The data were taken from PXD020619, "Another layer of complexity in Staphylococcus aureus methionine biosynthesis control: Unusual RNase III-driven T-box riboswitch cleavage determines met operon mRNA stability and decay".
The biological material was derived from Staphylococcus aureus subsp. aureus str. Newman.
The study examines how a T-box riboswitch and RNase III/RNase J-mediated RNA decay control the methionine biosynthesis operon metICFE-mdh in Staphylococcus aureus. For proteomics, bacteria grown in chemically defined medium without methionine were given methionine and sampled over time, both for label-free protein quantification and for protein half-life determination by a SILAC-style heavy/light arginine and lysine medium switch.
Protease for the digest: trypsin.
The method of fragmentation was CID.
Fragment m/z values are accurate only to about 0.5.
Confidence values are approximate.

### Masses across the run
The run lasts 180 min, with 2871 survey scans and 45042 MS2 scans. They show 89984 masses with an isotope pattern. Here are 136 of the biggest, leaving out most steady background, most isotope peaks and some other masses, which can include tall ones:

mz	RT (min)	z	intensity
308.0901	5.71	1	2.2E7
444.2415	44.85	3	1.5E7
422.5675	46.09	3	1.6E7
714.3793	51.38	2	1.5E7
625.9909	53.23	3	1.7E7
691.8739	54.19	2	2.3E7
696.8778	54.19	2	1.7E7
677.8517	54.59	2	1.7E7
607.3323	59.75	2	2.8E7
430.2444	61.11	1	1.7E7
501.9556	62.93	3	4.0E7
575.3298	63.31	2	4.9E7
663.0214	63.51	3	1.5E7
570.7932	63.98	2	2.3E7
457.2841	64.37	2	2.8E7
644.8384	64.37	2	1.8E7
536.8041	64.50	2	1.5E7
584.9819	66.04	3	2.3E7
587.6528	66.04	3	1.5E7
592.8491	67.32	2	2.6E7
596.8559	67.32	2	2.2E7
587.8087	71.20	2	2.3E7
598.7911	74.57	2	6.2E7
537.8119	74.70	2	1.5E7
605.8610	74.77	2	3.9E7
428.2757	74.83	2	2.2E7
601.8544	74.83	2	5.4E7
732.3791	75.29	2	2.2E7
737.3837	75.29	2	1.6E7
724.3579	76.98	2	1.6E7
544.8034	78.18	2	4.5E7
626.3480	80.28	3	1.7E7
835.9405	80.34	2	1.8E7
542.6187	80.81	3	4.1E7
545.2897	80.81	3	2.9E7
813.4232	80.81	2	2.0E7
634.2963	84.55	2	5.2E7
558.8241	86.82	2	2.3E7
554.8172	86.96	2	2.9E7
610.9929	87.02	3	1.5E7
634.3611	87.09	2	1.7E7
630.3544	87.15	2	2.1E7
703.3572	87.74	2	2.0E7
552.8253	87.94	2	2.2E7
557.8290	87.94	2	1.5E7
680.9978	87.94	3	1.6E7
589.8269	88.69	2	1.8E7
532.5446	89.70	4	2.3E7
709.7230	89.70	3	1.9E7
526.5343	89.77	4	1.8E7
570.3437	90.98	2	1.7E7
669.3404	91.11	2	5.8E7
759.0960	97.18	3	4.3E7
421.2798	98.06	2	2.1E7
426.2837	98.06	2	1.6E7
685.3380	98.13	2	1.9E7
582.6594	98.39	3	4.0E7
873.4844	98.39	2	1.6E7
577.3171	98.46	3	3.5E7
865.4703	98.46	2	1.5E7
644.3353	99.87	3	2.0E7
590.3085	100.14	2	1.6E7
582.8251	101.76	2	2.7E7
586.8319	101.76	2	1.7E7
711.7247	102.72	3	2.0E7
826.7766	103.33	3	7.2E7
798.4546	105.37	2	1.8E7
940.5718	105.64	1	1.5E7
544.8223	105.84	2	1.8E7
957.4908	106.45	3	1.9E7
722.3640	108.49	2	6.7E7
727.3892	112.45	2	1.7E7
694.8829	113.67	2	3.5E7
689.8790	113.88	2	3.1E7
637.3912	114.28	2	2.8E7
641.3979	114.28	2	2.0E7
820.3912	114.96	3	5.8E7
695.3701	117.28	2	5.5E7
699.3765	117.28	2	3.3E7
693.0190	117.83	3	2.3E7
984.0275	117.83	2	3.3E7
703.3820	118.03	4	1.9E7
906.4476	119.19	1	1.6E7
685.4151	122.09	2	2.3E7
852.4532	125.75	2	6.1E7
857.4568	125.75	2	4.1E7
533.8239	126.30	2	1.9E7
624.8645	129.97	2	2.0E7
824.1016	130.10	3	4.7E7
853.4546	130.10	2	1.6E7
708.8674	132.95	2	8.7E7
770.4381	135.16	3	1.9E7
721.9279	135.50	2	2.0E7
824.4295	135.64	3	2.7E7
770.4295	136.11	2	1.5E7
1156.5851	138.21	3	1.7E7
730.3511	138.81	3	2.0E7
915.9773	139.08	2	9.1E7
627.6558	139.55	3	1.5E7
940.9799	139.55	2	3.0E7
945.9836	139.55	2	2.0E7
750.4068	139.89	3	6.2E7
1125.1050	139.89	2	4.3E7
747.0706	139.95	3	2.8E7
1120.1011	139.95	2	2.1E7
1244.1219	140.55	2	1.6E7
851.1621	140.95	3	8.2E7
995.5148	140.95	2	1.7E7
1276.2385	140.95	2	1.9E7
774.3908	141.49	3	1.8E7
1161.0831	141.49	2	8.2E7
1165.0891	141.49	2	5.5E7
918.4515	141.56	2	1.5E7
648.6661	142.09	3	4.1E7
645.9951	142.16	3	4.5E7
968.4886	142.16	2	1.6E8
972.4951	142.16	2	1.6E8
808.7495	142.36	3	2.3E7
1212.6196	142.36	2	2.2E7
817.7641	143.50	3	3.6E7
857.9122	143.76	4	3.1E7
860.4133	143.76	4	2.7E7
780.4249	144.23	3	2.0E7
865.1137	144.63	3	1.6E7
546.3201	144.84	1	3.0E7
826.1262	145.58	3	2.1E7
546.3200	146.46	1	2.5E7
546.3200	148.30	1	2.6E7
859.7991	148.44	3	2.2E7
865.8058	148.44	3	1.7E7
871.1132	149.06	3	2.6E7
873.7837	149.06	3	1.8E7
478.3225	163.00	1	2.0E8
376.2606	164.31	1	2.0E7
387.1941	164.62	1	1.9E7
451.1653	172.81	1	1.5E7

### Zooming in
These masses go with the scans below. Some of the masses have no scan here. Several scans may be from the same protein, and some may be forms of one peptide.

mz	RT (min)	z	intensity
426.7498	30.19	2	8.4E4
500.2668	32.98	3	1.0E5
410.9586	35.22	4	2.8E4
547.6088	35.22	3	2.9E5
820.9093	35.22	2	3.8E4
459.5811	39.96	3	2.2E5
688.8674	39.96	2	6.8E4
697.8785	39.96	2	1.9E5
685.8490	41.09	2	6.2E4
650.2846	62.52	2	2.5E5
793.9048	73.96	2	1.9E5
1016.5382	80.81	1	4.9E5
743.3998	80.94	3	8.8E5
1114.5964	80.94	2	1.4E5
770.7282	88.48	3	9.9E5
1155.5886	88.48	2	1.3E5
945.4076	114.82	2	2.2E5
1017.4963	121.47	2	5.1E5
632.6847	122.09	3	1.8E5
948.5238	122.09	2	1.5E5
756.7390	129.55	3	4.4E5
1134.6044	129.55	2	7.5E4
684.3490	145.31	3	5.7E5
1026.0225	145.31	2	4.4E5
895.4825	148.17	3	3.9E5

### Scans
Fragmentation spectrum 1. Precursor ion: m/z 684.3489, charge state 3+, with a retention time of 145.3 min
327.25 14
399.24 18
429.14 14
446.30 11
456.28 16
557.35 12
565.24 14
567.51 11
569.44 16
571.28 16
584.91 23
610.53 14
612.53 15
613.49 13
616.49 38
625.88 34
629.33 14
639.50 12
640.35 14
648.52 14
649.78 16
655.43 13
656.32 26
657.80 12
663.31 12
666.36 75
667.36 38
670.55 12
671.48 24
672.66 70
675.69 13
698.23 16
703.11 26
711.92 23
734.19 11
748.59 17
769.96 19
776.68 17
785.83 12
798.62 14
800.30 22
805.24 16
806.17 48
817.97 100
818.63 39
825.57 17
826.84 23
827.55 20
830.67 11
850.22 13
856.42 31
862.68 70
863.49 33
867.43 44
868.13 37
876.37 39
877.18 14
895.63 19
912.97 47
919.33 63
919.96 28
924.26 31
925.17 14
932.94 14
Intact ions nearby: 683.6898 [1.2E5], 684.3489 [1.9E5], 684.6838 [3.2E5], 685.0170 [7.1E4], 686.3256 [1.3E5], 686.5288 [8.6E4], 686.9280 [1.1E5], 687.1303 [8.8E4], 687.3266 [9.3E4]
Labelled peaks:
y4: 456.28
y5 +T: 557.35
y6 +N: 671.48
y7 +E: 800.30
y12²⁺: 711.92
y13²⁺ +E: 776.68
y14²⁺ +T: 826.84
y15²⁺ +V: 876.37
y16²⁺ +L: 932.94
b4: 399.24
b6 +TE: 629.33
b14²⁺: 798.62
Top hit: DALVTEFQSFLENTATVR[Label:13C(6)15N(4)]
Posterior probability: 0.99

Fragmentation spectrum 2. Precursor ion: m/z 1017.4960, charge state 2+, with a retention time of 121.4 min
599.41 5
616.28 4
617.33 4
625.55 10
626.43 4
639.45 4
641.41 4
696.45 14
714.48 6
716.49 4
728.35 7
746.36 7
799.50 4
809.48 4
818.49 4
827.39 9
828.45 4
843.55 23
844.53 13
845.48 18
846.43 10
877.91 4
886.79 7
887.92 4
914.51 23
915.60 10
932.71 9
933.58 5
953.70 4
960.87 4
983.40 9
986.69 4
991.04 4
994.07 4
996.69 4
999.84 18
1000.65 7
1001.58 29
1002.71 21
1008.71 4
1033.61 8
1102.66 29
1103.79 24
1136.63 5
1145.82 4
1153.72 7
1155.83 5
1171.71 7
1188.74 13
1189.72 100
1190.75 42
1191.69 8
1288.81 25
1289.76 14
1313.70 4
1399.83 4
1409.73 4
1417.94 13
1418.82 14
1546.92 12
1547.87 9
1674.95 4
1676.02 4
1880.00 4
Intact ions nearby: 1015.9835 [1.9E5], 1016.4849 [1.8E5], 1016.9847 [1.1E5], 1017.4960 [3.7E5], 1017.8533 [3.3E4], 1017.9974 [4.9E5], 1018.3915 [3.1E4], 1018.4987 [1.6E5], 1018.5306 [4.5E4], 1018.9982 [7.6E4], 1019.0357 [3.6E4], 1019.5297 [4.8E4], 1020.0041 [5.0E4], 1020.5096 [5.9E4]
Labelled peaks:
y5: 625.55
y6 +A: 696.45
y7 +F: 843.55
y9 +SA: 1001.58
y10 +T: 1102.66
y11 +S: 1189.72
y12 +V: 1288.81
y13 +E: 1417.94
y14 +E: 1546.92
y15²⁺ +A: 809.48
y16 +G: 1674.95
b6: 617.33
b7 +E: 746.36
b8 +V: 845.48
b10 +ST: 1033.61
b14: 1409.73
b18: 1880.00
y11-H2O: 1171.71
y13-H2O: 1399.83
b6-H2O: 599.41
b7-H2O: 728.35
b8-H2O: 827.39
y8 or b9-H2O: 914.51
p-H2O²⁺: 1008.71
y5 isotope: 626.43
y7 isotope: 844.53
b8 isotope: 846.43
y9 isotope: 1002.71
y10 isotope: 1103.79
y11 isotope: 1190.75
y12 isotope: 1289.76
y14 isotope: 1547.87
y16 isotope: 1676.02
Top hit: LMDGAEEVSTSAFADELIK[Label:13C(6)15N(2)]
Posterior probability: 0.99

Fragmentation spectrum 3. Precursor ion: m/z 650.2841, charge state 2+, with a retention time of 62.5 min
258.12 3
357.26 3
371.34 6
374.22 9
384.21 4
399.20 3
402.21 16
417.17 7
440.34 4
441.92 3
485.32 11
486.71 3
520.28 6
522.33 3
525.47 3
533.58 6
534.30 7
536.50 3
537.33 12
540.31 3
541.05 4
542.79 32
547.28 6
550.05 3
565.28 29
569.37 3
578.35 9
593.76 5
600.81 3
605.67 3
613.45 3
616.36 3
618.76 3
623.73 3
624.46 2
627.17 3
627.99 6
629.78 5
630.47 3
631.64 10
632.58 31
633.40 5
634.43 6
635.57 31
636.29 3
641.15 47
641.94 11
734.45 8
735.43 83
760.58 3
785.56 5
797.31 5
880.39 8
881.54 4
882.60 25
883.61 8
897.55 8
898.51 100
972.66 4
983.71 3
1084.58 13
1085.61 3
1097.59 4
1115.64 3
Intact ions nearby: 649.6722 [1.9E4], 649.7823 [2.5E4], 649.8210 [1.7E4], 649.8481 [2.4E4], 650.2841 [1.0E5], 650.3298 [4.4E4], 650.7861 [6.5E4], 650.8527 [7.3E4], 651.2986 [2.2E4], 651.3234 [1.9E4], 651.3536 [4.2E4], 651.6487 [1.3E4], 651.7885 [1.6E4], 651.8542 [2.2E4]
Labelled peaks:
y3 +GER[Label:13C(6)15N(4)]: 371.34
y4 +N: 485.32
y6 +SY: 735.43
y7 +Y: 898.51
y8 +W: 1084.58
y8²⁺: 542.79
y9²⁺ +A: 578.35
b4: 402.21
b5 +Y: 565.28
b10: 1115.64
y7-H2O: 880.39
b4-H2O: 384.21
b5-H2O: 547.28
b6-H2O: 634.43
b7-H2O: 797.31
b10-H2O: 1097.59
a4: 374.22
a5: 537.33
p-H2O²⁺: 641.15
y8 isotope: 1085.61
Top hit: SGAWYSYNGER[Label:13C(6)15N(4)]
Posterior probability: 0.99

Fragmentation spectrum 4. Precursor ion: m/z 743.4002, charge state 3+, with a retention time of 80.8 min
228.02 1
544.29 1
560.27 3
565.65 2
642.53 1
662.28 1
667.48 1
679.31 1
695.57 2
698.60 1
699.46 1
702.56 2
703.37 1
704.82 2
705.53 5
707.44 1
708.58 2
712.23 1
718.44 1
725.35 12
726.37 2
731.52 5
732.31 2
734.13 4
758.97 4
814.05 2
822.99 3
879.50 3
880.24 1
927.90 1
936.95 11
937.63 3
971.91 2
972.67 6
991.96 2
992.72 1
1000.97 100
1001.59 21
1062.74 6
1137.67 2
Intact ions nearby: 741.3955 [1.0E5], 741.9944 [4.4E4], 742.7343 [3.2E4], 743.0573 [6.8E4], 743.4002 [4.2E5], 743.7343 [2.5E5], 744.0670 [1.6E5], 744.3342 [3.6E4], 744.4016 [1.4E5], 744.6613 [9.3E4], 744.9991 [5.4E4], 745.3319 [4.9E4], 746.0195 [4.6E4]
Labelled peaks:
y13²⁺: 708.58
y14²⁺ +T: 758.97
y15²⁺ +Q: 822.99
y16²⁺ +L: 879.50
y17²⁺ +D: 936.95
y18²⁺ +A: 972.67
y19²⁺ +G: 1000.97
y20³⁺ +I: 705.53
y19-H2O²⁺: 991.96
Top hit: NIGADLQTEQALADK[Label:13C(6)15N(2)]NIAQAK[Label:13C(6)15N(2)]
Posterior probability: 0.99

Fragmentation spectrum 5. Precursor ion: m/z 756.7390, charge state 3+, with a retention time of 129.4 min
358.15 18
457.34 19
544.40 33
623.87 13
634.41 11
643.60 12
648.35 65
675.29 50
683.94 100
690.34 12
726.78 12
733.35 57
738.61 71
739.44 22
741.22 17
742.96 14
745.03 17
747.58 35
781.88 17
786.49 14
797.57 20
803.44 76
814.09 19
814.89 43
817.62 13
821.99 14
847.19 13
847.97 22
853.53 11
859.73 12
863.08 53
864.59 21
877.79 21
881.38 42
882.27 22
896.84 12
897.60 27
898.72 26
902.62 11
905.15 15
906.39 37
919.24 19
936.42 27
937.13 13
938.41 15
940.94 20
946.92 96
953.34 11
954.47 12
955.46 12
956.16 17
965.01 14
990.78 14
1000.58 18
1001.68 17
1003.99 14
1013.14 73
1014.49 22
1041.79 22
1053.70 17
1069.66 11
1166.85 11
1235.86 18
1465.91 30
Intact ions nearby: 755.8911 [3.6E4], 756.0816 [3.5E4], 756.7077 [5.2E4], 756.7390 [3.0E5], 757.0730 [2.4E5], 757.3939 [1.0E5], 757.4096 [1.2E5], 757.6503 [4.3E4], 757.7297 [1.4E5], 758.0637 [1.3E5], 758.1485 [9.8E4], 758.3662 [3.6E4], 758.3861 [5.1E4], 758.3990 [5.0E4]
Labelled peaks:
y3 +NPK: 358.15
y4 +V: 457.34
y5 +S: 544.40
y6 +M: 675.29
y7 +Q: 803.44
y8 +V: 902.62
y15²⁺: 821.99
b10: 954.47
b11 +V: 1053.70
b12 +L: 1166.85
b14²⁺ +EA: 683.94
b15 +V: 1465.91
b16²⁺ +Q: 797.57
b17²⁺ +M: 863.08
b18²⁺ +S: 906.39
b19²⁺ +V: 956.16
b20²⁺ +N: 1013.14
y7-NH3: 786.49
b18-H2O²⁺: 897.60
b13²⁺ or y18³⁺: 648.35
b15²⁺ or y21³⁺: 733.35
Top hit: AAAIDLAGRDVLEAVQMSVNPK
Posterior probability: 0.99

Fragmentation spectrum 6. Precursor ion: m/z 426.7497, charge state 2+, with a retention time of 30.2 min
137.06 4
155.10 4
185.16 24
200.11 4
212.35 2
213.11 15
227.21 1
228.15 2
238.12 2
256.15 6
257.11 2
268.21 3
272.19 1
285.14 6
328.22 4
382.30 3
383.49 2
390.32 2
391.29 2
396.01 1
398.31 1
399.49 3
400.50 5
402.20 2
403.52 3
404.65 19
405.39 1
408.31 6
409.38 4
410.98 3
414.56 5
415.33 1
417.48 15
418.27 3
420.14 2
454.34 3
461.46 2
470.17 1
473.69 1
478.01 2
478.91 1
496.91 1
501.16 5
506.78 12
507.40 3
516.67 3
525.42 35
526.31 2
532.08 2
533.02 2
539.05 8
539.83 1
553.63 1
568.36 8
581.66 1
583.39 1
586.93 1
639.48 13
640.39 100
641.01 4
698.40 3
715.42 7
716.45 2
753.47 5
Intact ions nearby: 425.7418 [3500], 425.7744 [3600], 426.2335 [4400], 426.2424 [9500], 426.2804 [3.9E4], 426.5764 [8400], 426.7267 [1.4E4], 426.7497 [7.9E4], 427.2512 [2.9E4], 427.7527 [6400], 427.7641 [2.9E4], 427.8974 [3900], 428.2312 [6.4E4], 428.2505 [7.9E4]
Labelled peaks:
y1 +K[Label:13C(6)15N(2)]: 155.10
y4 +AVE: 454.34
y5 +A: 525.42
y6 +D: 640.39
y7 +I: 753.47
b2 +VI: 213.11
b3 +D: 328.22
b7: 698.40
y1-H2O: 137.06
y5-H2O: 507.40
a2: 185.16
p-H2O²⁺: 417.48
y5 isotope: 526.31
Top hit: VIDAAVEK[Label:13C(6)15N(2)]
Posterior probability: 0.99

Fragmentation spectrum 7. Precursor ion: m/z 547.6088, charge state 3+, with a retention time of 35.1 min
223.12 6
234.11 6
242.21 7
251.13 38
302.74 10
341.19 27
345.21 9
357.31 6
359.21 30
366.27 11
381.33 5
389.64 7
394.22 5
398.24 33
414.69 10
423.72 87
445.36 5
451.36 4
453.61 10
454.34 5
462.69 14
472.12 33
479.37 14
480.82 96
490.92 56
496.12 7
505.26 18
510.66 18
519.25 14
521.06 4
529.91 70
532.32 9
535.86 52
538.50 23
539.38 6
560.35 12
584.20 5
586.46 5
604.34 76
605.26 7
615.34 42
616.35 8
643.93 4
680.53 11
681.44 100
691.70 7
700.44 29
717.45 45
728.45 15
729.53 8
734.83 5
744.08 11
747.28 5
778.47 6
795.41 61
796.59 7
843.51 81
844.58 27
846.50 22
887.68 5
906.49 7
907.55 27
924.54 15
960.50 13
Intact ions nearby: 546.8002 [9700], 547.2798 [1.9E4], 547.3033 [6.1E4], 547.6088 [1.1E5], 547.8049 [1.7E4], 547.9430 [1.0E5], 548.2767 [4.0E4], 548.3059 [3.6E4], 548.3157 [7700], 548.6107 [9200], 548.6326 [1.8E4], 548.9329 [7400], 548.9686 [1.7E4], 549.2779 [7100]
Labelled peaks:
y2 +SK[Label:13C(6)15N(2)]: 242.21
y6: 681.44
y7 +N: 795.41
y7²⁺: 398.24
y8 +E: 924.54
y8²⁺: 462.69
y9²⁺ +L: 519.25
b4: 505.26
b5 +V: 604.34
b5²⁺: 302.74
b6 +L: 717.45
b7 +E: 846.50
b7²⁺: 423.72
b8 +N: 960.50
b8²⁺: 480.82
b11²⁺ +PDN: 643.93
b12²⁺ +I: 700.44
b13²⁺ +S: 744.08
y4-H2O: 451.36
y7-NH3: 778.47
y8-H2O: 906.49
b6²⁺ or b3-NH3: 359.21
b5 isotope: 605.26
y7 isotope: 796.59
Top hit: HHTEVLENPDNISK[Label:13C(6)15N(2)]
Posterior probability: 0.99

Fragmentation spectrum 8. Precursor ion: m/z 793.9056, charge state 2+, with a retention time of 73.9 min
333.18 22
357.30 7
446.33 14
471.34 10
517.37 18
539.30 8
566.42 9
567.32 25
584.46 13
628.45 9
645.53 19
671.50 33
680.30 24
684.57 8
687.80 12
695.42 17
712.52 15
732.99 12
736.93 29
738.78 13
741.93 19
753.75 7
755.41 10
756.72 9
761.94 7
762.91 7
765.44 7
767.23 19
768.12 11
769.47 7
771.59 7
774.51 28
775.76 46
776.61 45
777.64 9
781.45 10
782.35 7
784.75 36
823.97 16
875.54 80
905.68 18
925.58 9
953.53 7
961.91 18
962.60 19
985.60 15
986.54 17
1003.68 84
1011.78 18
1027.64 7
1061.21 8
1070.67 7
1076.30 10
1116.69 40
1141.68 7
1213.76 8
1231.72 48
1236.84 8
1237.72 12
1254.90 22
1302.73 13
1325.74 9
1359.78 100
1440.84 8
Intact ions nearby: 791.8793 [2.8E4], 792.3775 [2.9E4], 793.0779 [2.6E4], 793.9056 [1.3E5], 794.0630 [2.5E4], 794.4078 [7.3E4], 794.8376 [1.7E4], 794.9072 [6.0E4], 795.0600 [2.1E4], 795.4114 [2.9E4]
Labelled peaks:
y3 +ADK: 333.18
y4 +L: 446.33
y5 +A: 517.37
y6 +Q: 645.53
y7 +E: 774.51
y8 +T: 875.54
y9 +Q: 1003.68
y10 +L: 1116.69
y11 +D: 1231.72
y12 +A: 1302.73
y13 +G: 1359.78
y14²⁺ +I: 736.93
b5: 471.34
b6 +L: 584.46
b7 +Q: 712.52
b10 +TEQ: 1070.67
b11 +A: 1141.68
b13 +LA: 1325.74
b14 +D: 1440.84
y6-NH3: 628.45
y9-H2O: 985.60
y9-NH3: 986.54
y11-H2O: 1213.76
y13-H2O²⁺: 671.50
b6-H2O: 566.42
b6-NH3: 567.32
b7-NH3: 695.42
b9-NH3: 925.58
b12-NH3: 1237.72
a7: 684.57
p-H2O²⁺: 784.75
Top hit: NIGADLQTEQALADK
Posterior probability: 0.99

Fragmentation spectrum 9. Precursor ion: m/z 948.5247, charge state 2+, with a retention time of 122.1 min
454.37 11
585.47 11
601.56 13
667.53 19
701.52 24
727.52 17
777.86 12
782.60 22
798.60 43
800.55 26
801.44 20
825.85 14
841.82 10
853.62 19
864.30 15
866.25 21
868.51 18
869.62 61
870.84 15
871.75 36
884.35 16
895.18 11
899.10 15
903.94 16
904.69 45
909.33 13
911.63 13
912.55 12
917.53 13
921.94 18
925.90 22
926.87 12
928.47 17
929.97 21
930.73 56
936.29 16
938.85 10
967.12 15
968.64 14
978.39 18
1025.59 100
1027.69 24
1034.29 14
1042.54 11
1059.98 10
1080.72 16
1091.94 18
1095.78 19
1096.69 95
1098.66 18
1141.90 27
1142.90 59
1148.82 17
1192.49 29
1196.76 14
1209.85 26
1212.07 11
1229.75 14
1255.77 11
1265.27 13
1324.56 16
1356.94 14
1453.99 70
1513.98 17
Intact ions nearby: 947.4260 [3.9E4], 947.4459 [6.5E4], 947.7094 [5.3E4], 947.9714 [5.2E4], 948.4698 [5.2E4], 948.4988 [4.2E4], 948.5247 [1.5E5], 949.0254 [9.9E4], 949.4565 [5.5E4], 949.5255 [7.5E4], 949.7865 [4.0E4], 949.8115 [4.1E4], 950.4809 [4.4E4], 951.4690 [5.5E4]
Labelled peaks:
y6: 667.53
y7 +M: 798.60
y8 +A: 869.62
y9 +V: 968.64
y10 +G: 1025.59
y11 +A: 1096.69
y12 +I: 1209.85
y13 +F: 1356.94
y14 +P: 1453.99
y14²⁺: 727.52
y17²⁺ +IET: 899.10
b7: 800.55
b8 +A: 871.75
b10 +GV: 1027.69
b11 +A: 1098.66
b12 +M: 1229.75
b15 +NGI: 1513.98
b7-H2O: 782.60
b8-H2O: 853.62
b11-H2O: 1080.72
Top hit: VIETPFIAGVAMNGIEVK[Label:13C(6)15N(2)]
Posterior probability: 0.99

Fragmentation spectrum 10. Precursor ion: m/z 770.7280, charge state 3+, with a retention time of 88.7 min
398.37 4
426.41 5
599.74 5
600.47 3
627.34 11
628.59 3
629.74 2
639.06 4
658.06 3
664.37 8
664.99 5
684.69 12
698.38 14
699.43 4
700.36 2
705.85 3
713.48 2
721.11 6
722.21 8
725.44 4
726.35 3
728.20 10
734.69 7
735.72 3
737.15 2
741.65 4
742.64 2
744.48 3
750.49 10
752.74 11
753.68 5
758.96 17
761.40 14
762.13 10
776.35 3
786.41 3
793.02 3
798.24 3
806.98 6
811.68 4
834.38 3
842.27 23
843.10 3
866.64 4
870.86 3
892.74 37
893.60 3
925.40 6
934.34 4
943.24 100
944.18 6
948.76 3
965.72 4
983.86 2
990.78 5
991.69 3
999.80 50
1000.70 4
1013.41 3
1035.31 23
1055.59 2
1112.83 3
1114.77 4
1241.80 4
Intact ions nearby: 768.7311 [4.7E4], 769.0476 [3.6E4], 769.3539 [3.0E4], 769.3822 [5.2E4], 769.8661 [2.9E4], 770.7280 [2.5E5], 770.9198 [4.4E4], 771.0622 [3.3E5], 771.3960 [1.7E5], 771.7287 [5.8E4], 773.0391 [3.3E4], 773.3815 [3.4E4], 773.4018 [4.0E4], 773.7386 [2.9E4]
Labelled peaks:
y6: 627.34
y7 +A: 698.38
y12²⁺: 664.37
y13²⁺ +L: 721.11
y16²⁺ +TNQ: 892.74
y17²⁺ +T: 943.24
y18²⁺ +L: 999.80
y19²⁺ +A: 1035.31
y20³⁺ +L: 728.20
b5: 426.41
b14²⁺: 750.49
b15²⁺ +L: 806.98
y20-H2O³⁺: 722.21
b8-NH3: 725.44
y15²⁺ or b16²⁺: 842.27
y7 isotope: 699.43
Top hit: AGLALTTNQLESHYLAGGNVDR[Label:13C(6)15N(4)]
Posterior probability: 0.99

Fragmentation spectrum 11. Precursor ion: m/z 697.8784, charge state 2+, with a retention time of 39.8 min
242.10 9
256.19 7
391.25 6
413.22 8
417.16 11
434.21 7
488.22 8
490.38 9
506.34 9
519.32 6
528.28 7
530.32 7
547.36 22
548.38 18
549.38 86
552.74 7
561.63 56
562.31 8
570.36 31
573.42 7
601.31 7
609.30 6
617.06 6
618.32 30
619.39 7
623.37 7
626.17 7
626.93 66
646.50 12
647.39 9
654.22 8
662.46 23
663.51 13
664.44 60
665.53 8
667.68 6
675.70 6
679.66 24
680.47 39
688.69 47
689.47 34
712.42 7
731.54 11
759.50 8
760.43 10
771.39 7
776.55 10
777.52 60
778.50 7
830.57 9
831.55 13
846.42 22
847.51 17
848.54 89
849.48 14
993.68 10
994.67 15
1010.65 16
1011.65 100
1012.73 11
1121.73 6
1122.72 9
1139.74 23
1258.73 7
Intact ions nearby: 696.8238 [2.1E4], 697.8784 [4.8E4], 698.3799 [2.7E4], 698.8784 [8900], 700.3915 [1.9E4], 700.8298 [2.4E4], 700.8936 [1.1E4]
Labelled peaks:
y4: 549.38
y5 +D: 664.44
y6 +I: 777.52
y7 +A: 848.54
y8 +Y: 1011.65
y8²⁺: 506.34
y9 +Q: 1139.74
y9²⁺: 570.36
y10²⁺ +I: 626.93
y11²⁺ +A: 662.46
b3 +AAI: 256.19
b5 +QY: 547.36
b6 +A: 618.32
b7 +I: 731.54
b8 +D: 846.42
y5-H2O: 646.50
y6-H2O: 759.50
y6-NH3: 760.43
y7-H2O: 830.57
y7-NH3: 831.55
y8-H2O: 993.68
y8-NH3: 994.67
y9-H2O: 1121.73
y9-NH3: 1122.72
b5-NH3: 530.32
b6-NH3: 601.31
a5: 519.32
p-H2O²⁺: 688.69
b6 isotope: 619.39
y5 isotope: 665.53
y6 isotope: 778.50
y7 isotope: 849.48
y8 isotope: 1012.73
Top hit: AAIQYAIDNNR[Label:13C(6)15N(4)]K[Label:13C(6)15N(2)]
Posterior probability: 0.99

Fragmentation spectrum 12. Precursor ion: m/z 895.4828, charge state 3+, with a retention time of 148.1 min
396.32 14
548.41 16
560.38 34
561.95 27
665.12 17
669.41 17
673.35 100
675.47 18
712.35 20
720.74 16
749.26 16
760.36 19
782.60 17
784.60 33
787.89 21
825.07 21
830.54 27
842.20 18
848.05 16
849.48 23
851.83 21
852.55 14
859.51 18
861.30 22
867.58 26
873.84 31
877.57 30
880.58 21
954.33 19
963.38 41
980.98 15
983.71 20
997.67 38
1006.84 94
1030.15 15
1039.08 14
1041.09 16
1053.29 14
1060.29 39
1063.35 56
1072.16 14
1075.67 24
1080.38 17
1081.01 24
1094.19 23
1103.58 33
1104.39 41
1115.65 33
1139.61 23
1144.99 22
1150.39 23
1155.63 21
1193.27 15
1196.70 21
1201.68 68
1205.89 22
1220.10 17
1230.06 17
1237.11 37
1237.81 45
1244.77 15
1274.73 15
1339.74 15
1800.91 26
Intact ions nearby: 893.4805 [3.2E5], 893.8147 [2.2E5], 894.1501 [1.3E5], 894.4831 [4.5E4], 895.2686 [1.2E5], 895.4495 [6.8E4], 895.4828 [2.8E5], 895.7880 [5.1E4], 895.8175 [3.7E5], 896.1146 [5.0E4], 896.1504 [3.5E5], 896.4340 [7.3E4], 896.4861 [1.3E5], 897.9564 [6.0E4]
Labelled peaks:
y4: 396.32
y7 +SNY: 760.36
y8 +L: 873.84
y10 +IE: 1115.65
y14²⁺: 782.60
y19²⁺: 1063.35
y21²⁺ +FL: 1193.27
b5: 560.38
b15²⁺: 842.20
b17²⁺ +EL: 963.38
b20²⁺ +SNY: 1144.99
b21²⁺ +L: 1201.68
b22²⁺ +A: 1237.11
y11-H2O: 1196.70
b10-H2O: 1103.58
b17-H2O²⁺: 954.33
y6 or b6: 673.35
b18-H2O²⁺ or y18-H2O²⁺: 997.67
y18²⁺ or b18²⁺: 1006.84
Top hit: IADFLIPTYSYVSVIELSNYLAGK[Label:13C(6)15N(2)]
Posterior probability: 0.90

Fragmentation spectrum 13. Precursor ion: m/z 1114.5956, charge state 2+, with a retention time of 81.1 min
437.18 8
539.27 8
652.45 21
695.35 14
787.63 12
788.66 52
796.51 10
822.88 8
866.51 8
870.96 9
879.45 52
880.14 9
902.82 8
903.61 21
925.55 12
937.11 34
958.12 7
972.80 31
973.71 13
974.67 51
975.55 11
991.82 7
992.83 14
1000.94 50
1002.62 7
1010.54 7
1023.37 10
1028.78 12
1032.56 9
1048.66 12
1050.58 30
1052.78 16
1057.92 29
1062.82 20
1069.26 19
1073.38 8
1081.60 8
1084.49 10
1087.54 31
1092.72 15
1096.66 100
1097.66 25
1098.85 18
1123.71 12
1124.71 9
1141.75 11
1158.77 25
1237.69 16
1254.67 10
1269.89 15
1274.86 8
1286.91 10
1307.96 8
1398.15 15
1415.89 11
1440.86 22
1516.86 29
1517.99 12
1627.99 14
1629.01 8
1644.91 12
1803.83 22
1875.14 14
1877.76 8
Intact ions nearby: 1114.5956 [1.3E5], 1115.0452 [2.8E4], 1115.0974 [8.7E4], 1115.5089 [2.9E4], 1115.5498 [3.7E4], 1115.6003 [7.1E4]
The same neutral mass as scan 4, at another charge and at about the same time. Shared peaks include that scan's y15²⁺, y16²⁺, y17²⁺, y18²⁺ and y19²⁺.
Labelled peaks:
y6: 652.45
y7 +K[Label:13C(6)15N(2)]: 788.66
y8 +D: 903.61
y9 +A: 974.67
y10 +L: 1087.54
y11 +A: 1158.77
y12 +Q: 1286.91
y13 +E: 1415.89
y14 +T: 1516.86
y15 +Q: 1644.91
y15²⁺: 822.88
y16²⁺ +L: 879.45
y17²⁺ +D: 937.11
y18²⁺ +A: 972.80
y19²⁺ +G: 1000.94
y20²⁺ +I: 1057.92
b12: 1254.67
b14 +AD: 1440.86
b17²⁺ +K[Label:13C(6)15N(2)]NI: 902.82
b18 +A: 1875.14
y15-NH3: 1627.99
y20-H2O²⁺: 1048.66
b7-NH3: 695.35
b8-NH3: 796.51
b9-NH3: 925.55
b11-H2O: 1123.71
b12-NH3: 1237.69
y11-NH3 or b11: 1141.75
y9 isotope: 975.55
b11-H2O isotope: 1124.71
y14 isotope: 1517.99
y15-NH3 isotope: 1629.01
Top hit: NIGADLQTEQALADK[Label:13C(6)15N(2)]NIAQAK[Label:13C(6)15N(2)]
Posterior probability: 0.99

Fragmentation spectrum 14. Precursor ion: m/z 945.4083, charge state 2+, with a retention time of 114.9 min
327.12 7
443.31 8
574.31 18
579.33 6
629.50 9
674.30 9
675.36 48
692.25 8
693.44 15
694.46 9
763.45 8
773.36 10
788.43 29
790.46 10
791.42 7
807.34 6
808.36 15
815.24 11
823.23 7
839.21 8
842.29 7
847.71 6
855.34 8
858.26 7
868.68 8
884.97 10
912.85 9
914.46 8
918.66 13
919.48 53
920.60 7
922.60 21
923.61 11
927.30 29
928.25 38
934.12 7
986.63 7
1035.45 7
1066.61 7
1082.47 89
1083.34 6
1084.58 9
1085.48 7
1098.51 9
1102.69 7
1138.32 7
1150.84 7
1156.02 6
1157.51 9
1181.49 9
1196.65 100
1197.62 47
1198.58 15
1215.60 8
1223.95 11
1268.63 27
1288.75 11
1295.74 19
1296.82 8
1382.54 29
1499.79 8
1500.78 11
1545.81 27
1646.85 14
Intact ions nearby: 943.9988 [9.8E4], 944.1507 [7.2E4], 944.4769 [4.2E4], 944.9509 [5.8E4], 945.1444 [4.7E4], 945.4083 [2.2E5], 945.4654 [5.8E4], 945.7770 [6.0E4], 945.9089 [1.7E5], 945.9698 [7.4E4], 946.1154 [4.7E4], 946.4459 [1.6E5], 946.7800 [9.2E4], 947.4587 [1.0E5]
Labelled peaks:
y3 +EER[Label:13C(6)15N(4)]: 443.31
y4 +M: 574.31
y5 +T: 675.36
y6 +L: 788.43
y7 +M: 919.48
y8 +Y: 1082.47
y9 +W: 1268.63
y10 +N: 1382.54
y11 +Y: 1545.81
y11²⁺: 773.36
y12 +T: 1646.85
b6: 808.36
b9 +YML: 1215.60
b3-H2O: 327.12
b6-H2O: 790.46
y7 isotope: 920.60
y8 isotope: 1083.34
Top hit: NETYNWYMLTMEER[Label:13C(6)15N(4)]
Posterior probability: 0.99

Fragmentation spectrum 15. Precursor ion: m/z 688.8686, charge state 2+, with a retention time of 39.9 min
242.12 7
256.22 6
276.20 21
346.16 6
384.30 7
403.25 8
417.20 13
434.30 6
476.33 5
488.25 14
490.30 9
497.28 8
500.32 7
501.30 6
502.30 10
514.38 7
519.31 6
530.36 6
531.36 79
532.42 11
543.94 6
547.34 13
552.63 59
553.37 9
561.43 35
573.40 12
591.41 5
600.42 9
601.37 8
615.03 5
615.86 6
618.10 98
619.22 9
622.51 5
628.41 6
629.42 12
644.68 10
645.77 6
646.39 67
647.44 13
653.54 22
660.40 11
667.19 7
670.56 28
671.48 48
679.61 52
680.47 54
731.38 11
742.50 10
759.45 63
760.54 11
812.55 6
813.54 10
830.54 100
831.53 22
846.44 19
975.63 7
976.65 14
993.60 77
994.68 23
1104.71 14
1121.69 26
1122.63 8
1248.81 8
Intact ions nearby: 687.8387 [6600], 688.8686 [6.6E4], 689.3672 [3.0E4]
Against scan 11, the neutral mass is about 18.02 Da lighter. The peaks in common include scan 11's b3, b5, b7 and b8. Moved by the same mass: that scan's y4 to 531.36, y5 to 646.39, y6 to 759.45, y7 to 830.54, y8 to 993.60.
Labelled peaks:
y3 +NRK: 417.20
y4 +N: 531.36
y5 +D: 646.39
y6 +I: 759.45
y7 +A: 830.54
y8 +Y: 993.60
y8²⁺: 497.28
y9 +Q: 1121.69
y9²⁺: 561.43
y10²⁺ +I: 618.10
y11²⁺ +A: 653.54
b3 +AAI: 256.22
b4 +Q: 384.30
b5 +Y: 547.34
b7 +AI: 731.38
b8 +D: 846.44
b11²⁺ +NNR: 615.86
y4-NH3: 514.38
y5-H2O: 628.41
y5-NH3: 629.42
y6-NH3: 742.50
y7-H2O: 812.55
y7-NH3: 813.54
y8-H2O: 975.63
b5-NH3: 530.36
b6-H2O: 600.42
a5: 519.31
p-H2O²⁺: 679.61
y4 isotope: 532.42
y5 isotope: 647.44
y6 isotope: 760.54
y7 isotope: 831.53
y8 isotope: 994.68
y9 isotope: 1122.63
Top hit: AAIQYAIDNNRK
Posterior probability: 0.99

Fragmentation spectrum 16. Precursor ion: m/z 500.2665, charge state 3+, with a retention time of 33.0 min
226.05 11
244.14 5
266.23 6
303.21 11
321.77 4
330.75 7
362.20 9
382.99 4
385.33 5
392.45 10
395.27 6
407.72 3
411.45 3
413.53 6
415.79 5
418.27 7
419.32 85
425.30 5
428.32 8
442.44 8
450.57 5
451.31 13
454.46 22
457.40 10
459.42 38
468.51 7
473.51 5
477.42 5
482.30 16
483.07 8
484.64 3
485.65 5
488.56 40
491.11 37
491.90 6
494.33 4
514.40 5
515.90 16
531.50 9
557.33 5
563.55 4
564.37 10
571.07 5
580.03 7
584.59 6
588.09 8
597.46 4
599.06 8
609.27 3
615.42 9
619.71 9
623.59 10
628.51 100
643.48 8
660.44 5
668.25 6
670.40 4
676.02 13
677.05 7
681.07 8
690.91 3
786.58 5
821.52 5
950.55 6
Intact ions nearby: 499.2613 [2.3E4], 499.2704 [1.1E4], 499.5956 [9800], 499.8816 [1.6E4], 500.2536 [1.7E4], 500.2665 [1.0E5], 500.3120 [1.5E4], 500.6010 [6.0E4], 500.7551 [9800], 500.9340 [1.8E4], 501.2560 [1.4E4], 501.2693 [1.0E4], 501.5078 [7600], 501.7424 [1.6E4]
Labelled peaks:
y2 +RK: 303.21
y3 +D: 418.27
y4 +I: 531.50
y5 +E: 660.44
y6²⁺ +E: 395.27
y7²⁺ +K: 459.42
y8²⁺ +I: 515.90
y9²⁺ +Q: 580.03
y10²⁺ +P: 628.51
y10³⁺: 419.32
y11³⁺ +N: 457.40
b2 +EN: 244.14
b2-H2O: 226.05
b5-H2O: 564.37
Top hit: ENPQIKEEIDRK
Posterior probability: 0.99

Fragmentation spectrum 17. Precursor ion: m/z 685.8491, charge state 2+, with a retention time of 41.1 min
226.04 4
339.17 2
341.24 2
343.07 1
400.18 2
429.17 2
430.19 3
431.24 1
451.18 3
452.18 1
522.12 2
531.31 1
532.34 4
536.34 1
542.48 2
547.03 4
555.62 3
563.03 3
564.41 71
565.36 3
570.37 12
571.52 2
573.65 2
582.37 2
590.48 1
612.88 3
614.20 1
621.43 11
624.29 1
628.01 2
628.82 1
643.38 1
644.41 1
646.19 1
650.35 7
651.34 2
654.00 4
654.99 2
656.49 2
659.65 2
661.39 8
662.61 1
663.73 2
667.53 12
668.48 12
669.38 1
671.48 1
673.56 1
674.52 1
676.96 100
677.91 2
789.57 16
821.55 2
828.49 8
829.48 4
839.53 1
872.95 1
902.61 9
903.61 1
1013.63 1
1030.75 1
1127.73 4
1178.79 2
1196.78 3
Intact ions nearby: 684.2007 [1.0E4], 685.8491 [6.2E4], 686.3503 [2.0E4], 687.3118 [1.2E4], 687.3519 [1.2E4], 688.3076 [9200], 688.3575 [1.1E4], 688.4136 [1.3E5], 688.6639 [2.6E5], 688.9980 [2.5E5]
Labelled peaks:
y4: 532.34
y5 +E: 661.39
y6 +K: 789.57
y7 +I: 902.61
y9 +PQ: 1127.73
y10²⁺ +N: 621.43
b3 +ENP: 341.24
b10: 1196.78
b2-H2O: 226.04
b4-H2O: 451.18
y9²⁺ or b5-H2O: 564.41
p-H2O²⁺: 676.96
b4-H2O isotope: 452.18
y7 isotope: 903.61
Top hit: ENPQIKEEIDR
Posterior probability: 0.99

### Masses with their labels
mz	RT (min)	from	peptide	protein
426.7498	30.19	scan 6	VIDAAVEK[Label:13C(6)15N(2)]	icd
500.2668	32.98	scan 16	ENPQIKEEIDRK	recA
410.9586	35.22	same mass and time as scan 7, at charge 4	HHTEVLENPDNISK[Label:13C(6)15N(2)]	floA
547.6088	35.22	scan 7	HHTEVLENPDNISK[Label:13C(6)15N(2)]	floA
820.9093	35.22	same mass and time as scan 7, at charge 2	HHTEVLENPDNISK[Label:13C(6)15N(2)]	floA
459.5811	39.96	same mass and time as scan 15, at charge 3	AAIQYAIDNNRK	icd
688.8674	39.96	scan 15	AAIQYAIDNNRK	icd
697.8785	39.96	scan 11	AAIQYAIDNNR[Label:13C(6)15N(4)]K[Label:13C(6)15N(2)]	icd
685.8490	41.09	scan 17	ENPQIKEEIDR	recA
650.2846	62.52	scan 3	SGAWYSYNGER[Label:13C(6)15N(4)]	recA
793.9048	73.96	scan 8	NIGADLQTEQALADK	floA
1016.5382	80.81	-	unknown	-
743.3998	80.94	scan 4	NIGADLQTEQALADK[Label:13C(6)15N(2)]NIAQAK[Label:13C(6)15N(2)]	floA
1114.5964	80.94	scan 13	NIGADLQTEQALADK[Label:13C(6)15N(2)]NIAQAK[Label:13C(6)15N(2)]	floA
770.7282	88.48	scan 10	AGLALTTNQLESHYLAGGNVDR[Label:13C(6)15N(4)]	floA
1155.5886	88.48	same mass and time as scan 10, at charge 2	AGLALTTNQLESHYLAGGNVDR[Label:13C(6)15N(4)]	floA
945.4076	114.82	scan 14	NETYNWYMLTMEER[Label:13C(6)15N(4)]	chdC
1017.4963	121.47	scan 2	LMDGAEEVSTSAFADELIK[Label:13C(6)15N(2)]	icd
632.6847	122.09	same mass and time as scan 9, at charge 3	VIETPFIAGVAMNGIEVK[Label:13C(6)15N(2)]	floA
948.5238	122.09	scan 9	VIETPFIAGVAMNGIEVK[Label:13C(6)15N(2)]	floA
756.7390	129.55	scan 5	AAAIDLAGRDVLEAVQMSVNPK	floA
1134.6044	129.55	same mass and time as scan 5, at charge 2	AAAIDLAGRDVLEAVQMSVNPK	floA
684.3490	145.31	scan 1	DALVTEFQSFLENTATVR[Label:13C(6)15N(4)]	chdC
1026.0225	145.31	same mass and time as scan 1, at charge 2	DALVTEFQSFLENTATVR[Label:13C(6)15N(4)]	chdC
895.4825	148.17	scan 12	IADFLIPTYSYVSVIELSNYLAGK[Label:13C(6)15N(2)]	chdC

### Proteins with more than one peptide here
- Scans 1, 12 and 14: 3 peptides of Coproheme decarboxylase (chdC, A6QEP0). These scans cover residues 34-51, 94-117 and 152-165 of its 250 residues.
- Scans 2, 6, 11 and 15: 3 peptides of Isocitrate dehydrogenase [NADP] (icd, P65099). These scans cover residues 40-47, 202-213 and 401-419 of its 422 residues.
- Scans 3, 16 and 17: 3 peptides of Protein RecA (recA, A6QGI4). These scans cover residues 286-296 and 310-321 of its 347 residues.
- Scans 4, 5, 7, 8, 9, 10 and 13: 6 peptides of Flotillin-like protein FloA (floA, A6QHB6). These scans cover residues 67-88, 108-147, 187-200 and 228-248 of its 329 residues.